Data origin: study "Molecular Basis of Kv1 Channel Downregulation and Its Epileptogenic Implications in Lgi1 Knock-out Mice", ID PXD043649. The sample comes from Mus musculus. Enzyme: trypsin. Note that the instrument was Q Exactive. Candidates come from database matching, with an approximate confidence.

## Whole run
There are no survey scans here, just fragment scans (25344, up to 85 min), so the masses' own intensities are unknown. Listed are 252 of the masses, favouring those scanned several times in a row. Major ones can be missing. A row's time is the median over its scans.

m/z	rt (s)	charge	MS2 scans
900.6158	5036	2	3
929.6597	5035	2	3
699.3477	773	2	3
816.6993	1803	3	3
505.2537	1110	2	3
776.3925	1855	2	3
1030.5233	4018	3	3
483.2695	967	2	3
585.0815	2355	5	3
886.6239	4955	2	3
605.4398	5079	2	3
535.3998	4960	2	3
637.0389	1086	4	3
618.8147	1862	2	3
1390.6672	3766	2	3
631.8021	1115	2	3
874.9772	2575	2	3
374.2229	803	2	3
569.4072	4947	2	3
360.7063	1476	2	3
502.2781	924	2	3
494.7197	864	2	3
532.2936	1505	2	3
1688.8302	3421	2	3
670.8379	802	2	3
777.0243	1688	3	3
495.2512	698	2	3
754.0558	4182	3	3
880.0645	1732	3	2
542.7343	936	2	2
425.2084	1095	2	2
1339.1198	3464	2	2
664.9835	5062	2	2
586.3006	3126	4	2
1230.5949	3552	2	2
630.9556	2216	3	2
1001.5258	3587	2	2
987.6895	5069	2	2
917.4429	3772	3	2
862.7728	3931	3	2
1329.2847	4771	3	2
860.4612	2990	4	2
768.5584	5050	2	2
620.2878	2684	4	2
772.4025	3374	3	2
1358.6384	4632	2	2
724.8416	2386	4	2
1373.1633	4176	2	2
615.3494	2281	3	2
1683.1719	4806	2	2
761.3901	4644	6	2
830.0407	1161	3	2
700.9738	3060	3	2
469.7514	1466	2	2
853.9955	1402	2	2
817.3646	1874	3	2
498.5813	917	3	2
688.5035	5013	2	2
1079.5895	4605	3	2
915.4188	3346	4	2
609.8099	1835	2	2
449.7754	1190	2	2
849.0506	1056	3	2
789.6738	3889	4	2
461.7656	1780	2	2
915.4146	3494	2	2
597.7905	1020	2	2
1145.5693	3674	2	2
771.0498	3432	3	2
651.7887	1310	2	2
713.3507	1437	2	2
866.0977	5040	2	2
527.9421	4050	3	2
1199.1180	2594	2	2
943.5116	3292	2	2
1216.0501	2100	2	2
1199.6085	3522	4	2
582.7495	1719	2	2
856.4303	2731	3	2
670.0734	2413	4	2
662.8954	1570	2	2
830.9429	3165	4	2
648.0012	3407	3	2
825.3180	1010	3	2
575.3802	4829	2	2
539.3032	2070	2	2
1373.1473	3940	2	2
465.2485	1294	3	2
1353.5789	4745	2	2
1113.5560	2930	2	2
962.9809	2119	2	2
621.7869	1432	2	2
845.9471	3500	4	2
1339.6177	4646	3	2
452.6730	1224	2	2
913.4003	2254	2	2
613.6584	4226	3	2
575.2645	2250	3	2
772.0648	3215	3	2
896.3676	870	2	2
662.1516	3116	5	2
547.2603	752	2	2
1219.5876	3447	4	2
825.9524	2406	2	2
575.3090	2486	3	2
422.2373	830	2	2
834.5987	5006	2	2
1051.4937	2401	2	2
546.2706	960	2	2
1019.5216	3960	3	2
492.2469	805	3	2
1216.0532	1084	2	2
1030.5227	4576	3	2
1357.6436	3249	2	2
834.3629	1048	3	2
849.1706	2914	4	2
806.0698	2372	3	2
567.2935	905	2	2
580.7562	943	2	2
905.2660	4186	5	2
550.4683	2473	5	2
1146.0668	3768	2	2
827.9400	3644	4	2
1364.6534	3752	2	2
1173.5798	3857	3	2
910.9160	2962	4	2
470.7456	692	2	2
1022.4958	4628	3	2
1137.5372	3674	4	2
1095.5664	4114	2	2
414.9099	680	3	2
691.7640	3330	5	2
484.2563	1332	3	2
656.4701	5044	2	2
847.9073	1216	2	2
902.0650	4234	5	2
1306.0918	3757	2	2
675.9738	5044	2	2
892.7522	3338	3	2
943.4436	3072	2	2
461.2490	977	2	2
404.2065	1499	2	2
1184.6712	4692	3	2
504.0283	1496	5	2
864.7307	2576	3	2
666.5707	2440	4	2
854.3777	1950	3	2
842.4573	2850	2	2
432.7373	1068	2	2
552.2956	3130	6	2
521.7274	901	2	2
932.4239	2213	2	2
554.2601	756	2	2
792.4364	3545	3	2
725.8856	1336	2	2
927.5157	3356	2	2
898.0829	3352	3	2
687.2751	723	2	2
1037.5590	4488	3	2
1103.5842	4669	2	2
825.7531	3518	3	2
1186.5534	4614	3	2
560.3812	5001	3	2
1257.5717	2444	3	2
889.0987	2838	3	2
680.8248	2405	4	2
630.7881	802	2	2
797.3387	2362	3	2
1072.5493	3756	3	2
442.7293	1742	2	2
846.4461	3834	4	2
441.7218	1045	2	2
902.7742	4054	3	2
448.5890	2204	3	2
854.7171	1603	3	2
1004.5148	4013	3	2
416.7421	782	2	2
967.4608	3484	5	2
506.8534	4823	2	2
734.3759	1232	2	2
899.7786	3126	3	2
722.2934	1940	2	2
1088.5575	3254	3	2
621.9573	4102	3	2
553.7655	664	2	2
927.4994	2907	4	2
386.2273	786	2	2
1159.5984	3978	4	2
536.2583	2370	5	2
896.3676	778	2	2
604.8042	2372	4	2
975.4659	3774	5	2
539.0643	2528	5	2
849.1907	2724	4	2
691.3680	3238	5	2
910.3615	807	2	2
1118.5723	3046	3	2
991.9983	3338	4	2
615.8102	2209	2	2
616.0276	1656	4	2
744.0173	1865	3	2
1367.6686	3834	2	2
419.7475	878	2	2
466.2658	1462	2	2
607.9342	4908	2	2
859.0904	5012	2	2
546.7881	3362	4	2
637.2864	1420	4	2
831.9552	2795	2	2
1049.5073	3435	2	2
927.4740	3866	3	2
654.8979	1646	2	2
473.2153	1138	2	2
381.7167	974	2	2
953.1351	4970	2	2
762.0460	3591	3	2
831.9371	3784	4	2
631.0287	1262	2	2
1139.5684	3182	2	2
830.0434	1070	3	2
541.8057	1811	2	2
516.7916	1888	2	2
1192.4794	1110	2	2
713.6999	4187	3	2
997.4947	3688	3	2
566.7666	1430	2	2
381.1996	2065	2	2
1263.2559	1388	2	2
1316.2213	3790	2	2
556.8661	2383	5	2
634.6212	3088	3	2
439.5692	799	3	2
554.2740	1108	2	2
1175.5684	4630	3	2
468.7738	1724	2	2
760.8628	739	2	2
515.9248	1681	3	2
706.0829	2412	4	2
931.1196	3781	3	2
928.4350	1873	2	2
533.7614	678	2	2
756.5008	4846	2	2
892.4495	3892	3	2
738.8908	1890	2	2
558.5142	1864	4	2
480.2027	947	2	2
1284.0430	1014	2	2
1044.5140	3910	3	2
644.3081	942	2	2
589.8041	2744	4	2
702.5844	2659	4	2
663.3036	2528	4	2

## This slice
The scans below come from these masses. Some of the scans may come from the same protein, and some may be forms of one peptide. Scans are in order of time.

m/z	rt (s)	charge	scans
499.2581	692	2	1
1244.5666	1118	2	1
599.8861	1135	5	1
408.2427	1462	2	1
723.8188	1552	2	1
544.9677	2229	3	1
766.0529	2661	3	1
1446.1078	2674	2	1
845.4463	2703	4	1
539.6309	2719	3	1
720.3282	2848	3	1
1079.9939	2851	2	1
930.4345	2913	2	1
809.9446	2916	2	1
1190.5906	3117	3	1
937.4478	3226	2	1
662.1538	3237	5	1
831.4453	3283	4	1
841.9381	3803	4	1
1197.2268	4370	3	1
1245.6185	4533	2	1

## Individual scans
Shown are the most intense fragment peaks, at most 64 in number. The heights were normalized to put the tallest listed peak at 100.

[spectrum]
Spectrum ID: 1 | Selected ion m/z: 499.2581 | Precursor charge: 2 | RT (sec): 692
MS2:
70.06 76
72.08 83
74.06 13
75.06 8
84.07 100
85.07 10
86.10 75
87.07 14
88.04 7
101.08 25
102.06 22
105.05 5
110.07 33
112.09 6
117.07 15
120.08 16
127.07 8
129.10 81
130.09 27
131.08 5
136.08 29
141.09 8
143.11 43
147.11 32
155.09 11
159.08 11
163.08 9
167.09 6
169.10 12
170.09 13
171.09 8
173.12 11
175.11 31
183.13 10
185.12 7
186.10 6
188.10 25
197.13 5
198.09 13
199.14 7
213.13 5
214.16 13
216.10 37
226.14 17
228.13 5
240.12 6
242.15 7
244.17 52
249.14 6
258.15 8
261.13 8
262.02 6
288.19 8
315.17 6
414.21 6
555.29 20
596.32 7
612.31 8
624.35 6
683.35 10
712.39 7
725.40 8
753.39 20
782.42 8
Fragment assignments: no assignments
First choice: unassigned

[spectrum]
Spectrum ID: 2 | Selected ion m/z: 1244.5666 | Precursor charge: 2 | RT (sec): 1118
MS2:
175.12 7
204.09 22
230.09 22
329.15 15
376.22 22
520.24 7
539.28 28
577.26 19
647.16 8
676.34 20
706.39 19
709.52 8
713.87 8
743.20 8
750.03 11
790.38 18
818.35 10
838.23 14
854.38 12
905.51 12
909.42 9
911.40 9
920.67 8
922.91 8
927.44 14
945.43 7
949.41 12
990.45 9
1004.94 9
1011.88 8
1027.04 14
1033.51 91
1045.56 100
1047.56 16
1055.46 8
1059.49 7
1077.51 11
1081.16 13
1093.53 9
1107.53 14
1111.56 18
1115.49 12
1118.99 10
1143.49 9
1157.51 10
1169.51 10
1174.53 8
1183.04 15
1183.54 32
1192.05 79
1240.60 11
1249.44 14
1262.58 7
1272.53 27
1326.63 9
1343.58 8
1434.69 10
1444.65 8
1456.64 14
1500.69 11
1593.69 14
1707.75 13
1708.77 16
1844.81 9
Fragment assignments: 376.22 -> y3 | 539.28 -> y4 | 676.34 -> y5 | 790.38 -> y6 | 909.42 -> y7-18 | 927.44 -> y7 | 1111.56 -> y9 | 1240.60 -> y10
First choice: EGNVFSC[Carbamidomethyl]SVMHEALHNHYTQK, 90%

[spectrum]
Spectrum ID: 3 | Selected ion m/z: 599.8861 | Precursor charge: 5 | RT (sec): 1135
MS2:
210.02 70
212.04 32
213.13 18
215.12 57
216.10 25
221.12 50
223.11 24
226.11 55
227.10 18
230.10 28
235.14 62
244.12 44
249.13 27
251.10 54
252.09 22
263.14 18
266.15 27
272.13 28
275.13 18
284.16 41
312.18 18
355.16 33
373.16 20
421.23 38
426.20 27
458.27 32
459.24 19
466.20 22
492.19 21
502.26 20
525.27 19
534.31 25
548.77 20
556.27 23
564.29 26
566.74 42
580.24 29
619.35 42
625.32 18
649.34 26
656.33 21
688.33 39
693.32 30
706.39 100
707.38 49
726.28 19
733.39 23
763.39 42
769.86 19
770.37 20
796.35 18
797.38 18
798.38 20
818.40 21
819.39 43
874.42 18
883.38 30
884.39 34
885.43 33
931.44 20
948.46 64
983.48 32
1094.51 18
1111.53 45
Fragment assignments: 355.16 -> internal-PQE | 373.16 -> b7^2+ | 421.23 -> y3 | 426.20 -> internal-PQEA | 525.27 -> internal-PQEAV | 534.31 -> y4 | 556.27 -> y9^2+ | 649.34 -> y5 | 688.33 -> internal-PQEAVY | 763.39 -> y6 | 769.86 -> y13^2+ | 770.37 -> y13^2+ isotope | 818.40 -> y14^2+ | 874.42 -> y7-17 | 884.39 -> b9-17 | 931.44 -> y8-17 | 948.46 -> y8 | 1094.51 -> y9-17 | 1111.53 -> y9
First choice: NSSYVHGGVDASGKPQEAVYGQNDIHHK via the M+1 peak, 65%; or N[Deamidated]SSYVHGGVDASGKPQEAVYGQNDIHHK, 20%

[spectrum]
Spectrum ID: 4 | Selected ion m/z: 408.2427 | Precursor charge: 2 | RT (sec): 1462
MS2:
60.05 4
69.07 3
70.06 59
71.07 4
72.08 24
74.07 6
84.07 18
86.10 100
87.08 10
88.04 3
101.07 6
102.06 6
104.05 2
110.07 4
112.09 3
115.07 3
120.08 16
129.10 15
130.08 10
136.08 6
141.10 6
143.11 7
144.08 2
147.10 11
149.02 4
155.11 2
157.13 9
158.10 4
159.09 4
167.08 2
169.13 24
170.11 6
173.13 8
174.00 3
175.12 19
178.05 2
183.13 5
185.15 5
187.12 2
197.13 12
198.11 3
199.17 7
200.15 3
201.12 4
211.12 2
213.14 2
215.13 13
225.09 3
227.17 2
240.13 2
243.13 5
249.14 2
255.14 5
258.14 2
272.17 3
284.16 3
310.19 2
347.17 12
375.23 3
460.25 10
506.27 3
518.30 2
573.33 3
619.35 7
Fragment assignments: 70.06 -> immonium P | 72.08 -> immonium V | 86.10 -> immonium L/I | 104.05 -> immonium M | 112.09 -> immonium R-17 | 175.12 -> y1 | 197.13 -> b2 | 375.23 -> y3 | 506.27 -> y4
First choice: VPLMSLR, 35%

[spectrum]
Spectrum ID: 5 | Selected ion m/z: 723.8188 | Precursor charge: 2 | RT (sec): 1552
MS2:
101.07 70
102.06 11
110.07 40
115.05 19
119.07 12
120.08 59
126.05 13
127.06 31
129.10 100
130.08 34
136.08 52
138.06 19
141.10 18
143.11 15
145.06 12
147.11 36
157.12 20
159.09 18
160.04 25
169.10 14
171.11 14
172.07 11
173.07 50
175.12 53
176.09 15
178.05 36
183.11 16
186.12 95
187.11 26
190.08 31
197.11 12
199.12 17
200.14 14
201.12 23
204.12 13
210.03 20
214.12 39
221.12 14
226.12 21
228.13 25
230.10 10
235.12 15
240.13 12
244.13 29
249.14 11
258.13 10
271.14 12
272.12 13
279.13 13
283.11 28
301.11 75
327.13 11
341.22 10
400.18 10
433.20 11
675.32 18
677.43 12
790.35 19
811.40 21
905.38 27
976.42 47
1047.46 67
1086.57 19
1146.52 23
Fragment assignments: 101.07 -> immonium Q | 102.06 -> immonium E | 145.06 -> a2 | 175.12 -> y1 | 301.11 -> b3 | 400.18 -> b4 | 433.20 -> y3 | 675.32 -> y5 | 790.35 -> y6 | 905.38 -> y7 | 976.42 -> y8 | 1047.46 -> y9 | 1146.52 -> y10
First choice: DGQVAADDLEEER, 99%

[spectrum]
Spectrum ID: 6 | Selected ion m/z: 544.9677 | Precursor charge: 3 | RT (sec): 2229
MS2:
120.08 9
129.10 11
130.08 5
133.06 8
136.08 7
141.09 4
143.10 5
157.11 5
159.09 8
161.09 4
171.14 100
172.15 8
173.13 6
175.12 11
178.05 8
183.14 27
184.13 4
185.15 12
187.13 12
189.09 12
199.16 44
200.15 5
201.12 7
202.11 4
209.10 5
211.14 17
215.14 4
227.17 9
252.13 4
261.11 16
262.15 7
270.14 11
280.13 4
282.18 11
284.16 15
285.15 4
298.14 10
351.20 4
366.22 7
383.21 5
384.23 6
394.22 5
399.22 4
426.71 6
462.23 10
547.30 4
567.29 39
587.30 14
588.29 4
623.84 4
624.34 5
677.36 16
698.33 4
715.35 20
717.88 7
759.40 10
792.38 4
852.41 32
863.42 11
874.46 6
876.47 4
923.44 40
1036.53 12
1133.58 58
Fragment assignments: 120.08 -> immonium F | 175.12 -> y1 | 399.22 -> y7^2+ | 923.44 -> b8 | 1036.53 -> b9 | 1133.58 -> b10
First choice: FVSILM[Oxidation]ESIPLPDR, 40%

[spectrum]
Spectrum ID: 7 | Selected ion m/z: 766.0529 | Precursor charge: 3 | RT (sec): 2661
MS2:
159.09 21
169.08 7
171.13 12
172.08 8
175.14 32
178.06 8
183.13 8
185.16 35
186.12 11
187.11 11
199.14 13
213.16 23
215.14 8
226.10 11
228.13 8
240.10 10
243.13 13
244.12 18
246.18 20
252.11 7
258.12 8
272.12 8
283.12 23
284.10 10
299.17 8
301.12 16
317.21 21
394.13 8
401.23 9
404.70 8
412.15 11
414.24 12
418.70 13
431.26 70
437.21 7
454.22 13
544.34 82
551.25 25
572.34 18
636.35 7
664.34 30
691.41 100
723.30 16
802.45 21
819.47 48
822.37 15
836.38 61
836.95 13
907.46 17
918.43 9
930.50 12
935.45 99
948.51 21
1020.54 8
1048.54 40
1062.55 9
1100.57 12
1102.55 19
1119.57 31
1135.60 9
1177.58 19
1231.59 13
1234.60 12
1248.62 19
Fragment assignments: 802.45 -> y13^2+ | 907.46 -> a7 | 918.43 -> b7-17 | 935.45 -> b7 | 1020.54 -> a8 | 1048.54 -> b8 | 1102.55 -> b9-17 | 1119.57 -> b9 | 1231.59 -> b10-17 | 1248.62 -> b10
First choice: QLQERLELAEQKLQQTM[Oxidation]R plus a potassium ion in place of a proton (+37.956 Da), site not determined, 40%

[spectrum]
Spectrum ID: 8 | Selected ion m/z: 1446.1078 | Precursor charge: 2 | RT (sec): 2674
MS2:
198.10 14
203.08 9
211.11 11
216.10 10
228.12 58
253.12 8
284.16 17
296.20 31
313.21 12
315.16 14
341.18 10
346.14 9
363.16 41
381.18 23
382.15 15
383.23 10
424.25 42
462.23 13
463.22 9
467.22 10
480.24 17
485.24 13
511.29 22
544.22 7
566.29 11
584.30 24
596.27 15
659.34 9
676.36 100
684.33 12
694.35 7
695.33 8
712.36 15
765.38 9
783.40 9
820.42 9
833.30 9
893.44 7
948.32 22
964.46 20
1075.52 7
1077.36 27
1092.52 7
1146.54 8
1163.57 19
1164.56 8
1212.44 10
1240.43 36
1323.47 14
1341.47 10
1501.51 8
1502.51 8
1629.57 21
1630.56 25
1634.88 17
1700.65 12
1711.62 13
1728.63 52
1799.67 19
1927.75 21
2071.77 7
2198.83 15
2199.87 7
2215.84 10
Fragment assignments: 216.10 -> internal-QS | 253.12 -> y2 | 284.16 -> internal-SPV | 296.20 -> internal-PVV | 315.16 -> internal-VQS | 341.18 -> internal-GSPV | 363.16 -> y3-18 | 381.18 -> y3 | 383.23 -> internal-SPVV | 424.25 -> internal-PVVQ | 462.23 -> y4-18 | 463.22 -> y4-17 | 480.24 -> y4 | 511.29 -> internal-PVVQS | 659.34 -> y6-17 | 676.36 -> y6 | 820.42 -> y8 | 833.30 -> b7 | 948.32 -> b8 | 964.46 -> y10 | 1075.52 -> y11-17 | 1077.36 -> b9 | 1092.52 -> y11 | 1146.54 -> y12-17 | 1163.57 -> y12 | 1212.44 -> a10 | 1240.43 -> b10 | 1323.47 -> b11-18 | 1341.47 -> b11 | 1501.51 -> b12 | 1502.51 -> b12 isotope | 1629.57 -> b13 | 1630.56 -> b13 isotope | 1700.65 -> a14 | 1711.62 -> b14-17 | 1728.63 -> b14 | 1799.67 -> b15 | 1927.75 -> b16 | 2071.77 -> b18 | 2198.83 -> b20-17 | 2215.84 -> b20
First choice: SDEYNSHDEYTC[Carbamidomethyl]QVAQGSGSPVVQSF, 99%

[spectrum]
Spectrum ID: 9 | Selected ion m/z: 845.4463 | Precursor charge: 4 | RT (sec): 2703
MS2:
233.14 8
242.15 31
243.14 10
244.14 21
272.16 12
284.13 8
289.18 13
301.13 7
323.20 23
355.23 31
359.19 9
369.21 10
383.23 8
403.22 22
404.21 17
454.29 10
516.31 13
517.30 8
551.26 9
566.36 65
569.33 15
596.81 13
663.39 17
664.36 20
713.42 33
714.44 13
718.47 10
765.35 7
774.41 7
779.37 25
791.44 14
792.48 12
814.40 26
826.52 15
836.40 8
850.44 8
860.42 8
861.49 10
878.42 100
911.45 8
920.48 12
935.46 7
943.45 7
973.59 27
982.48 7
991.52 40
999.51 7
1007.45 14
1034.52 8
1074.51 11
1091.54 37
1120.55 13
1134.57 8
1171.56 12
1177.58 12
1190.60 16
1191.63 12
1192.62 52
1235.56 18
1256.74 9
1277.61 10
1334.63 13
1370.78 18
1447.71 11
Fragment assignments: 272.16 -> b3 | 355.23 -> y3-17 | 369.21 -> b4 | 551.26 -> b10^2+ | 566.36 -> y5 | 713.42 -> y6 | 826.52 -> y7 | 973.59 -> y8 | 1256.74 -> y11 | 1370.78 -> y13
First choice: TVAPSTC[Carbamidomethyl]SK[Lactyl]PTC[Carbamidomethyl]PPPELLGGPSVFIFPPKPK, 30%

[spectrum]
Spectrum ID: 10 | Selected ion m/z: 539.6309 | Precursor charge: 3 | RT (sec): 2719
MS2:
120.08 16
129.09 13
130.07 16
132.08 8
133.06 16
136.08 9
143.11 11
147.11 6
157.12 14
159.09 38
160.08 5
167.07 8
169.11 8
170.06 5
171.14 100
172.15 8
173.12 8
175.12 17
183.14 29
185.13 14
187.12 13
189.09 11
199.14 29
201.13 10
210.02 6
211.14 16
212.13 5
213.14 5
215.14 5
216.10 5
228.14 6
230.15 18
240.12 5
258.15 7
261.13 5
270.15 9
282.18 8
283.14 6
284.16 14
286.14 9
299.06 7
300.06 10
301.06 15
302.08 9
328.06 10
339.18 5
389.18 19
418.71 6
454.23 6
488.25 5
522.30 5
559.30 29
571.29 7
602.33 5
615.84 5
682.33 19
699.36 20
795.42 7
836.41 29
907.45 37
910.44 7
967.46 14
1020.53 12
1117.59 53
Fragment assignments: 120.08 -> immonium F | 175.12 -> y1 | 907.45 -> b8 | 1020.53 -> b9 | 1117.59 -> b10
First choice: FVSILMESIPLPDR, 45%

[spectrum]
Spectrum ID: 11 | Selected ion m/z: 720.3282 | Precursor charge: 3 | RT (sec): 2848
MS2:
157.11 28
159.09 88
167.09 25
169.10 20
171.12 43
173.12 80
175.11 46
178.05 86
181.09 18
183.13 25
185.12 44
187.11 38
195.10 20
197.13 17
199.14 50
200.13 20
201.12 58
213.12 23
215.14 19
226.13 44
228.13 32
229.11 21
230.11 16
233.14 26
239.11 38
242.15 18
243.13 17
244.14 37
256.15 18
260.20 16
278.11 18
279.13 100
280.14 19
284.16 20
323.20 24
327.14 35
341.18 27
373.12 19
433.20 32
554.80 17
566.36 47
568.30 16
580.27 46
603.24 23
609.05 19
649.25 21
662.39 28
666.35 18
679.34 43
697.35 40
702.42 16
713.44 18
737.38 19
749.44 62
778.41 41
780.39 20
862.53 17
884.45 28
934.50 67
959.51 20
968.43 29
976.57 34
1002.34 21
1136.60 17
Fragment assignments: 260.20 -> y2 | 323.20 -> y6-17^2+ | 749.44 -> y7 | 862.53 -> y8 | 976.57 -> y9 | 1002.34 -> b9-18
First choice: TPQN[Deamidated]SDDC[Carbamidomethyl]TYNLSSTLTLK, 35%; or TPQ[Deamidated]NSDDC[Carbamidomethyl]TYNLSSTLTLK, 15%; or TPQNSDDC[Carbamidomethyl]TYNLSSTLTLK via the M+1 peak, 5%

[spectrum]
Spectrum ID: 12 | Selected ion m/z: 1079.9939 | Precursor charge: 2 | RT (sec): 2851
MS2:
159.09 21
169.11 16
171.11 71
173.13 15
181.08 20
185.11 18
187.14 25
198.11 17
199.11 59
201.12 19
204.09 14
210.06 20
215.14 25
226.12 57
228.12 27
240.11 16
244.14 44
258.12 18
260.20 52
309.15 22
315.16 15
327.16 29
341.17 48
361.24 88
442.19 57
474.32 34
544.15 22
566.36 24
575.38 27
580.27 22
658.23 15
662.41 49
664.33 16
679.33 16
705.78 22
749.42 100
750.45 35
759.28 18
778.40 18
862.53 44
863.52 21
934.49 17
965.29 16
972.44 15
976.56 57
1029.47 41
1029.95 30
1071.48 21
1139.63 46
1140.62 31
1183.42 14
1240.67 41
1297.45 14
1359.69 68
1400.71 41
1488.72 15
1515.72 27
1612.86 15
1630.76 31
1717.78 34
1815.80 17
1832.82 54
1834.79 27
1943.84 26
Fragment assignments: 173.13 -> internal-LS-28 | 201.12 -> internal-LS | 215.14 -> internal-TL | 260.20 -> y2 | 309.15 -> b3-18 | 315.16 -> internal-NLS | 327.16 -> b3 | 361.24 -> y3 | 442.19 -> b4 | 474.32 -> y4 | 575.38 -> y5 | 658.23 -> internal-PQN[Deamidated]SDD | 662.41 -> y6 | 759.28 -> b7 | 862.53 -> y8 | 972.44 -> y17-17^2+ | 976.56 -> y9 | 1029.47 -> y18^2+ | 1071.48 -> prec-17^2+ | 1139.63 -> y10 | 1183.42 -> b10 | 1240.67 -> y11 | 1297.45 -> b11 | 1400.71 -> y12 | 1515.72 -> y13 | 1630.76 -> y14 | 1717.78 -> y15 | 1815.80 -> y16-17 | 1832.82 -> y16 | 1943.84 -> y17-17
First choice: TPQN[Deamidated]SDDC[Carbamidomethyl]TYNLSSTLTLK, 99%

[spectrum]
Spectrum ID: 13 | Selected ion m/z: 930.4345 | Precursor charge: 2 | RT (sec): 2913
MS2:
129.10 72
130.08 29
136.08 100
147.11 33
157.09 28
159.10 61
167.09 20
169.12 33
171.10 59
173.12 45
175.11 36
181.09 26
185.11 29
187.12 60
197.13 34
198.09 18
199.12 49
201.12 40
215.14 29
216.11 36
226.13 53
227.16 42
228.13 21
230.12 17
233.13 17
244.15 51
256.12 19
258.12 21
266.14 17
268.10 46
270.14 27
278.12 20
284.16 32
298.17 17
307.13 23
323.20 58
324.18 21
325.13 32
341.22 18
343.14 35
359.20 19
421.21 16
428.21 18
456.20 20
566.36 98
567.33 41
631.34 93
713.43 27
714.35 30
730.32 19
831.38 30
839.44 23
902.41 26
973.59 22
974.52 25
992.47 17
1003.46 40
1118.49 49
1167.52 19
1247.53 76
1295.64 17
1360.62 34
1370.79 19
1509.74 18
Fragment assignments: no assignments
First choice: unknown

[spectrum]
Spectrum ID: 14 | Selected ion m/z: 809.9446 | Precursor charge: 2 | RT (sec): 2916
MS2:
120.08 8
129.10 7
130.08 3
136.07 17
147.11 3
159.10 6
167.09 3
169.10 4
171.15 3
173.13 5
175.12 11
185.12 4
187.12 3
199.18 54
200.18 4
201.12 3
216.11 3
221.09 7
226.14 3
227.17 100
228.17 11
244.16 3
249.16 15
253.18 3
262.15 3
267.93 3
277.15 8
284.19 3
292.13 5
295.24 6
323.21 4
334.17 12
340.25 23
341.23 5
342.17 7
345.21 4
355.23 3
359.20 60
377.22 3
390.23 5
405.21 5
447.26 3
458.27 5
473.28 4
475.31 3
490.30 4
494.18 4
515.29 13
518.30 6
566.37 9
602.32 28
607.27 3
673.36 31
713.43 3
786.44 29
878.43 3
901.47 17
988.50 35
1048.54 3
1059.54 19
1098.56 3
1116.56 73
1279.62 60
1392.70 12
Fragment assignments: 136.07 -> immonium Y | 175.12 -> y1 | 199.18 -> a2 | 221.09 -> internal-YG | 227.17 -> b2 | 249.16 -> internal-IY-28 | 262.15 -> y2 | 277.15 -> internal-IY | 292.13 -> internal-YGA | 340.25 -> b3 | 342.17 -> y3-17 | 359.20 -> y3 | 405.21 -> internal-IYGA | 447.26 -> internal-LIYG | 458.27 -> y4 | 515.29 -> y5 | 602.32 -> y6 | 673.36 -> y7 | 786.44 -> y8 | 901.47 -> y9 | 988.50 -> y10 | 1059.54 -> y11 | 1098.56 -> y12-18 | 1116.56 -> y12 | 1279.62 -> y13 | 1392.70 -> y14
First choice: LLIYGASDLASGVPSR, 75%

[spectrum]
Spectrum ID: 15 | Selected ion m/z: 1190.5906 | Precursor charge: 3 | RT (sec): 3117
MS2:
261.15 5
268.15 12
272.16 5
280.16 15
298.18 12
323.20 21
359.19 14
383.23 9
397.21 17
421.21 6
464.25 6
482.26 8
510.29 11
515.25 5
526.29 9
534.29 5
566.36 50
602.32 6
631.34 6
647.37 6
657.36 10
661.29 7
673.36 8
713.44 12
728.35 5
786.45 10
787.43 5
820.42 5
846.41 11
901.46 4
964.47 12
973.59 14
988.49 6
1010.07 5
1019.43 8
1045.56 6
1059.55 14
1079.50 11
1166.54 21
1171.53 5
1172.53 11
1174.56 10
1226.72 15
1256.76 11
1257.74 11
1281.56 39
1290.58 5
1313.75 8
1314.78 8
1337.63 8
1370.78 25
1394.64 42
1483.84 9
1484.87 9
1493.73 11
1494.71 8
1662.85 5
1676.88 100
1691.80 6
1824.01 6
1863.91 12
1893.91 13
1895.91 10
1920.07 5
Fragment assignments: 566.36 -> y5 | 713.44 -> y6 | 820.42 -> b7 | 973.59 -> y8 | 1174.56 -> b10 | 1256.76 -> y11 | 1313.75 -> y12 | 1370.78 -> y13 | 1493.73 -> b27-17^2+
First choice: RVESKYGPPC[Carbamidomethyl]PPC[Carbamidomethyl]PAPEFEGGPSVFLFPPKPK via the M+1 peak, 90%

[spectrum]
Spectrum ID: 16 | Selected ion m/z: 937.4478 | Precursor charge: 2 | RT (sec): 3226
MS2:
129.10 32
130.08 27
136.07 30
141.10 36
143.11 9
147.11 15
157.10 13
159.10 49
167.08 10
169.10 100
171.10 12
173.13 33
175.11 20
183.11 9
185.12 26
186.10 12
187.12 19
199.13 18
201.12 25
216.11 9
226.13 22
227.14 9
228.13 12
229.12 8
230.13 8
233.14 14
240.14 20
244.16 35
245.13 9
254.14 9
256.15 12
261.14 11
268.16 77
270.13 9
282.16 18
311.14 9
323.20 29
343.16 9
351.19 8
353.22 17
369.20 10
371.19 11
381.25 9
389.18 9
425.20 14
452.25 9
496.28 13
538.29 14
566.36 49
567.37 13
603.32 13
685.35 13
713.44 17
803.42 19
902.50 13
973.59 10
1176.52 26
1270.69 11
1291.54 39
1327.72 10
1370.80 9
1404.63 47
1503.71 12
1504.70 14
Fragment assignments: 136.07 -> immonium Y | 147.11 -> y1 | 175.11 -> a2 | 371.19 -> b4 | 389.18 -> y3-18 | 452.25 -> b5-18 | 1176.52 -> y10 | 1291.54 -> y11 | 1404.63 -> y12
First choice: TTPAVLDSDGSYFLYN[Ammonia-loss]K, 35%

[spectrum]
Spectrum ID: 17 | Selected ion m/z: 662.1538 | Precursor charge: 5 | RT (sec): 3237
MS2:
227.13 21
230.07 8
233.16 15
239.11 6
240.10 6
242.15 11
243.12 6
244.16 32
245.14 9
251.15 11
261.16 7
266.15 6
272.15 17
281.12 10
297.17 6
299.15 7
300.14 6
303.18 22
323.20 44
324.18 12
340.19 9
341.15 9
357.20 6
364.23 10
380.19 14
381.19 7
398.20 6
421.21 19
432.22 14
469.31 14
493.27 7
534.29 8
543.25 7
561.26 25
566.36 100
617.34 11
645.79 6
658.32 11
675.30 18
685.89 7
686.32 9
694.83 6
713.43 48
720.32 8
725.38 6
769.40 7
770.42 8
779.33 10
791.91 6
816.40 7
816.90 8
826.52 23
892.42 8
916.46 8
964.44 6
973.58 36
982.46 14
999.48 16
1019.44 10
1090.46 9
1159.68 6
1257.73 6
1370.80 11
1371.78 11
Fragment assignments: 340.19 -> internal-PEL | 421.21 -> internal-PPPE | 469.31 -> y4 | 534.29 -> internal-PPPEL | 566.36 -> y5 | 645.79 -> b12^2+ | 685.89 -> y13^2+ | 713.43 -> y6 | 826.52 -> y7 | 973.58 -> y8 | 1159.68 -> y10
First choice: TVAPSTC[Carbamidomethyl]SKPTC[Carbamidomethyl]PPPELLGGPSVFIFPPKPK, 90%
Likely co-fragmented peptide: ADNKFNKEQQNAFYEILHLPNLNEEQR (5+), giving 303.18 -> y2 | 432.22 -> y3 | 561.26 -> y4 | 675.30 -> y5 | 999.48 -> y8

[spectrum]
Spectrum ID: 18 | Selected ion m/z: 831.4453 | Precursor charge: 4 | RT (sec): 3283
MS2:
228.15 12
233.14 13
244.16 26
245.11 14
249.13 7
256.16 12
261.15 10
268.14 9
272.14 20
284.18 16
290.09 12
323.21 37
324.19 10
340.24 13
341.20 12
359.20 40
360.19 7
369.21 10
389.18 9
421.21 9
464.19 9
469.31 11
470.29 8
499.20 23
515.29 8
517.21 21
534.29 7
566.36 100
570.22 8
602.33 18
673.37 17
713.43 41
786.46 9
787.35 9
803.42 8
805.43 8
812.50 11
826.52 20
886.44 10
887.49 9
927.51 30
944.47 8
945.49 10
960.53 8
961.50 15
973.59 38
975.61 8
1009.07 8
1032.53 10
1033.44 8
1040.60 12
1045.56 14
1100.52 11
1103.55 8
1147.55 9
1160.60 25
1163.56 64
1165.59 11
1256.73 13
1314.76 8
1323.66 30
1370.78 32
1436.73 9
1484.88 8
Fragment assignments: 323.21 -> internal-PPK | 369.21 -> b4 | 421.21 -> internal-PPPE | 469.31 -> y4 | 534.29 -> internal-PPPEL | 566.36 -> y5 | 713.43 -> y6 | 826.52 -> y7 | 960.53 -> y18^2+ | 973.59 -> y8 | 1009.07 -> y19^2+ | 1256.73 -> y11 | 1370.78 -> y13
First choice: TVAPSTC[Carbamidomethyl]SKP[Oxidation]TC[Carbamidomethyl]PPPELLGGPSVFIFPPKPK, 20%; or TVAP[Oxidation]STC[Carbamidomethyl]SKPTC[Carbamidomethyl]PPPELLGGPSVFIFPPKPK, 5%; or TVAPSTC[Carbamidomethyl]SKPTC[Carbamidomethyl]P[Oxidation]PPELLGGPSVFIFPPKPK, 5%
Too few site-determining ions to place the modification firmly.

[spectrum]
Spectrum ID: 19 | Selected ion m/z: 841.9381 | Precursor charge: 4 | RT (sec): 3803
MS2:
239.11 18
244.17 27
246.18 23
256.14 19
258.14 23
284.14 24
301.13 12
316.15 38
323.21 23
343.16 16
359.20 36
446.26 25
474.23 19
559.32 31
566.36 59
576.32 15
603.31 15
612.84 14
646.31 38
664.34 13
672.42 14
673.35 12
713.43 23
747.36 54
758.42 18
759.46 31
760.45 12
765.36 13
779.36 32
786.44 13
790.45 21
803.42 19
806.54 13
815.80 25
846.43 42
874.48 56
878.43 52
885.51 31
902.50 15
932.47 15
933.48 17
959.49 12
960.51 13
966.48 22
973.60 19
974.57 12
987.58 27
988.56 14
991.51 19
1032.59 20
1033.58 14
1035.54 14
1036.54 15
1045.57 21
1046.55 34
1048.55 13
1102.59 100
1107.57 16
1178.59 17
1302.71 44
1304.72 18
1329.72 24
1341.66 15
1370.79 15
Fragment assignments: 244.17 -> y2 | 566.36 -> y5 | 713.43 -> y6 | 973.60 -> y8 | 1370.79 -> y13
First choice: TVAPSTC[Carbamidomethyl]SK[Carboxymethyl]PTC[Carbamidomethyl]PPPELLGGPSVFIFPPKPK, 30%

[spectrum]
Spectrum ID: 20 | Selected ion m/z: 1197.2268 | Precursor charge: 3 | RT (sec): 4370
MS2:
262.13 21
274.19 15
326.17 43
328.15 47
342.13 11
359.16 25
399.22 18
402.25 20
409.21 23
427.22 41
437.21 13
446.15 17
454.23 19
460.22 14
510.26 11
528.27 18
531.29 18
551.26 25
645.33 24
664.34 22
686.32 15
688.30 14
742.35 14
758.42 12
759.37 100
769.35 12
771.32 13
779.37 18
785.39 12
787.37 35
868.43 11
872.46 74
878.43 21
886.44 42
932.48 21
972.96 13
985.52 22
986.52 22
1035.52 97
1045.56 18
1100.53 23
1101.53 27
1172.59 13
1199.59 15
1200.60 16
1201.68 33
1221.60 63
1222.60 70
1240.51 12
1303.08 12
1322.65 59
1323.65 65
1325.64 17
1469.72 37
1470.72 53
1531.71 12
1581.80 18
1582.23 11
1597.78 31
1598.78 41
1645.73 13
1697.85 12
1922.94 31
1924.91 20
Fragment assignments: 326.17 -> internal-PEV | 328.15 -> b3 | 342.13 -> internal-EDP | 409.21 -> b4-18 | 427.22 -> b4 | 454.23 -> internal-PEVQ | 510.26 -> b5-18 | 528.27 -> b5 | 688.30 -> b6 | 759.37 -> a7 | 769.35 -> y7 | 787.37 -> b7 | 868.43 -> y8 | 886.44 -> b8 | 985.52 -> b9 | 986.52 -> b9 isotope | 1100.53 -> b10 | 1101.53 -> b10 isotope | 1199.59 -> b11 | 1200.60 -> b11 isotope | 1303.08 -> y22^2+ | 1531.71 -> y26^2+ | 1582.23 -> y27^2+
First choice: TPEVTC[Carbamidomethyl]VVVDVSQEDPEVQFNWYVDGVEVHN, 90%

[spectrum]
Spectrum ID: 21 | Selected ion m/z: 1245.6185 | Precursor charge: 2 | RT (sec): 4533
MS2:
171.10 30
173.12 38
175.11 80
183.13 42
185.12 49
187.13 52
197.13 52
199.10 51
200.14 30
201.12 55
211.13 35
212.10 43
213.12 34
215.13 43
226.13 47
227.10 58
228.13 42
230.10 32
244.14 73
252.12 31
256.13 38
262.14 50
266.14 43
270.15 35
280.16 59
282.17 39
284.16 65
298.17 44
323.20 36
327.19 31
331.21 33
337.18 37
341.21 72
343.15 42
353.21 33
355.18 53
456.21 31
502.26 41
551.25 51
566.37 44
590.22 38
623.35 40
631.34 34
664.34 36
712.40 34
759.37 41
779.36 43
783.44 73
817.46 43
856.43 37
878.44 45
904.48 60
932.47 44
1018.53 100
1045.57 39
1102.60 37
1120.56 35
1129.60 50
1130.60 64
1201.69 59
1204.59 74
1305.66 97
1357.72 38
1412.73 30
Fragment assignments: 856.43 -> y8 | 1412.73 -> y13
First choice: IYSENLDLEDSLLQSLTSSSFK via the M+1 peak, 50%; or IYSEN[Deamidated]LDLEDSLLQSLTSSSFK, 5%
A deamidated peptide is hard to tell from a heavier isotope of the unmodified one.

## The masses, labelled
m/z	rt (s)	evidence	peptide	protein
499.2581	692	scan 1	no label	-
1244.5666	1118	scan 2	EGNVFSC[Carbamidomethyl]SVMHEALHNHYTQK	Anti-lox-1 15C4 heavy chain (A0A097PUG1)
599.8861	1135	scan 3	NSSYVHGGVDASGKPQEAVYGQNDIHHK via the M+1 peak (modification uncertain)	G3bp2
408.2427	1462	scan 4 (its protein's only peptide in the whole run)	VPLMSLR (only a guess)	Srrm2, if the peptide is right (rests on one peptide)
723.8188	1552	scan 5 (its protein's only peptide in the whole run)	DGQVAADDLEEER	Map9 (rests on one peptide)
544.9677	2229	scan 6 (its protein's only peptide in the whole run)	FVSILM[Oxidation]ESIPLPDR (only a guess)	Pnp, if the peptide is right (rests on one peptide)
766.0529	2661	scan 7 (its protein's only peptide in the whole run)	QLQERLELAEQKLQQTM[Oxidation]R + a potassium ion in place of a proton (+37.956 Da) (site open) (only a guess)	Ppfia2, if the peptide is right (rests on one peptide)
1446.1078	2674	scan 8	SDEYNSHDEYTC[Carbamidomethyl]QVAQGSGSPVVQSF	-
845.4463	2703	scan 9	TVAPSTC[Carbamidomethyl]SK[Lactyl]PTC[Carbamidomethyl]PPPELLGGPSVFIFPPKPK (only a guess)	-
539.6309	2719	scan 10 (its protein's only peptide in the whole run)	FVSILMESIPLPDR (only a guess)	Pnp, if the peptide is right (rests on one peptide)
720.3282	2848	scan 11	TPQN[Deamidated]SDDC[Carbamidomethyl]TYNLSSTLTLK (only a guess)	-
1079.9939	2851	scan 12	TPQN[Deamidated]SDDC[Carbamidomethyl]TYNLSSTLTLK	-
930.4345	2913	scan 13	no label	-
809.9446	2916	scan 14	LLIYGASDLASGVPSR (uncertain)	-
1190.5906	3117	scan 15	RVESKYGPPC[Carbamidomethyl]PPC[Carbamidomethyl]PAPEFEGGPSVFLFPPKPK via the M+1 peak	Anti-lox-1 15C4 heavy chain (A0A097PUG1)
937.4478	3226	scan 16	TTPAVLDSDGSYFLYN[Ammonia-loss]K (only a guess)	-
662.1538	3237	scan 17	TVAPSTC[Carbamidomethyl]SKPTC[Carbamidomethyl]PPPELLGGPSVFIFPPKPK	-
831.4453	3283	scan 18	TVAPSTC[Carbamidomethyl]SKP[Oxidation]TC[Carbamidomethyl]PPPELLGGPSVFIFPPKPK (only a guess)	-
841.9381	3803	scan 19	TVAPSTC[Carbamidomethyl]SK[Carboxymethyl]PTC[Carbamidomethyl]PPPELLGGPSVFIFPPKPK (only a guess)	-
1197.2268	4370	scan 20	TPEVTC[Carbamidomethyl]VVVDVSQEDPEVQFNWYVDGVEVHN	Anti-lox-1 15C4 heavy chain (A0A097PUG1)
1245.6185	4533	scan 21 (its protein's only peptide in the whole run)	IYSENLDLEDSLLQSLTSSSFK via the M+1 peak (uncertain)	Map9, if the peptide is right (rests on one peptide)

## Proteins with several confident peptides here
- Scans 2, 15 and 20: 3 peptides of Anti-lox-1 15C4 heavy chain (A0A097PUG1). These scans cover residues 236-267, 275-305 and 438-458 of its 468 residues.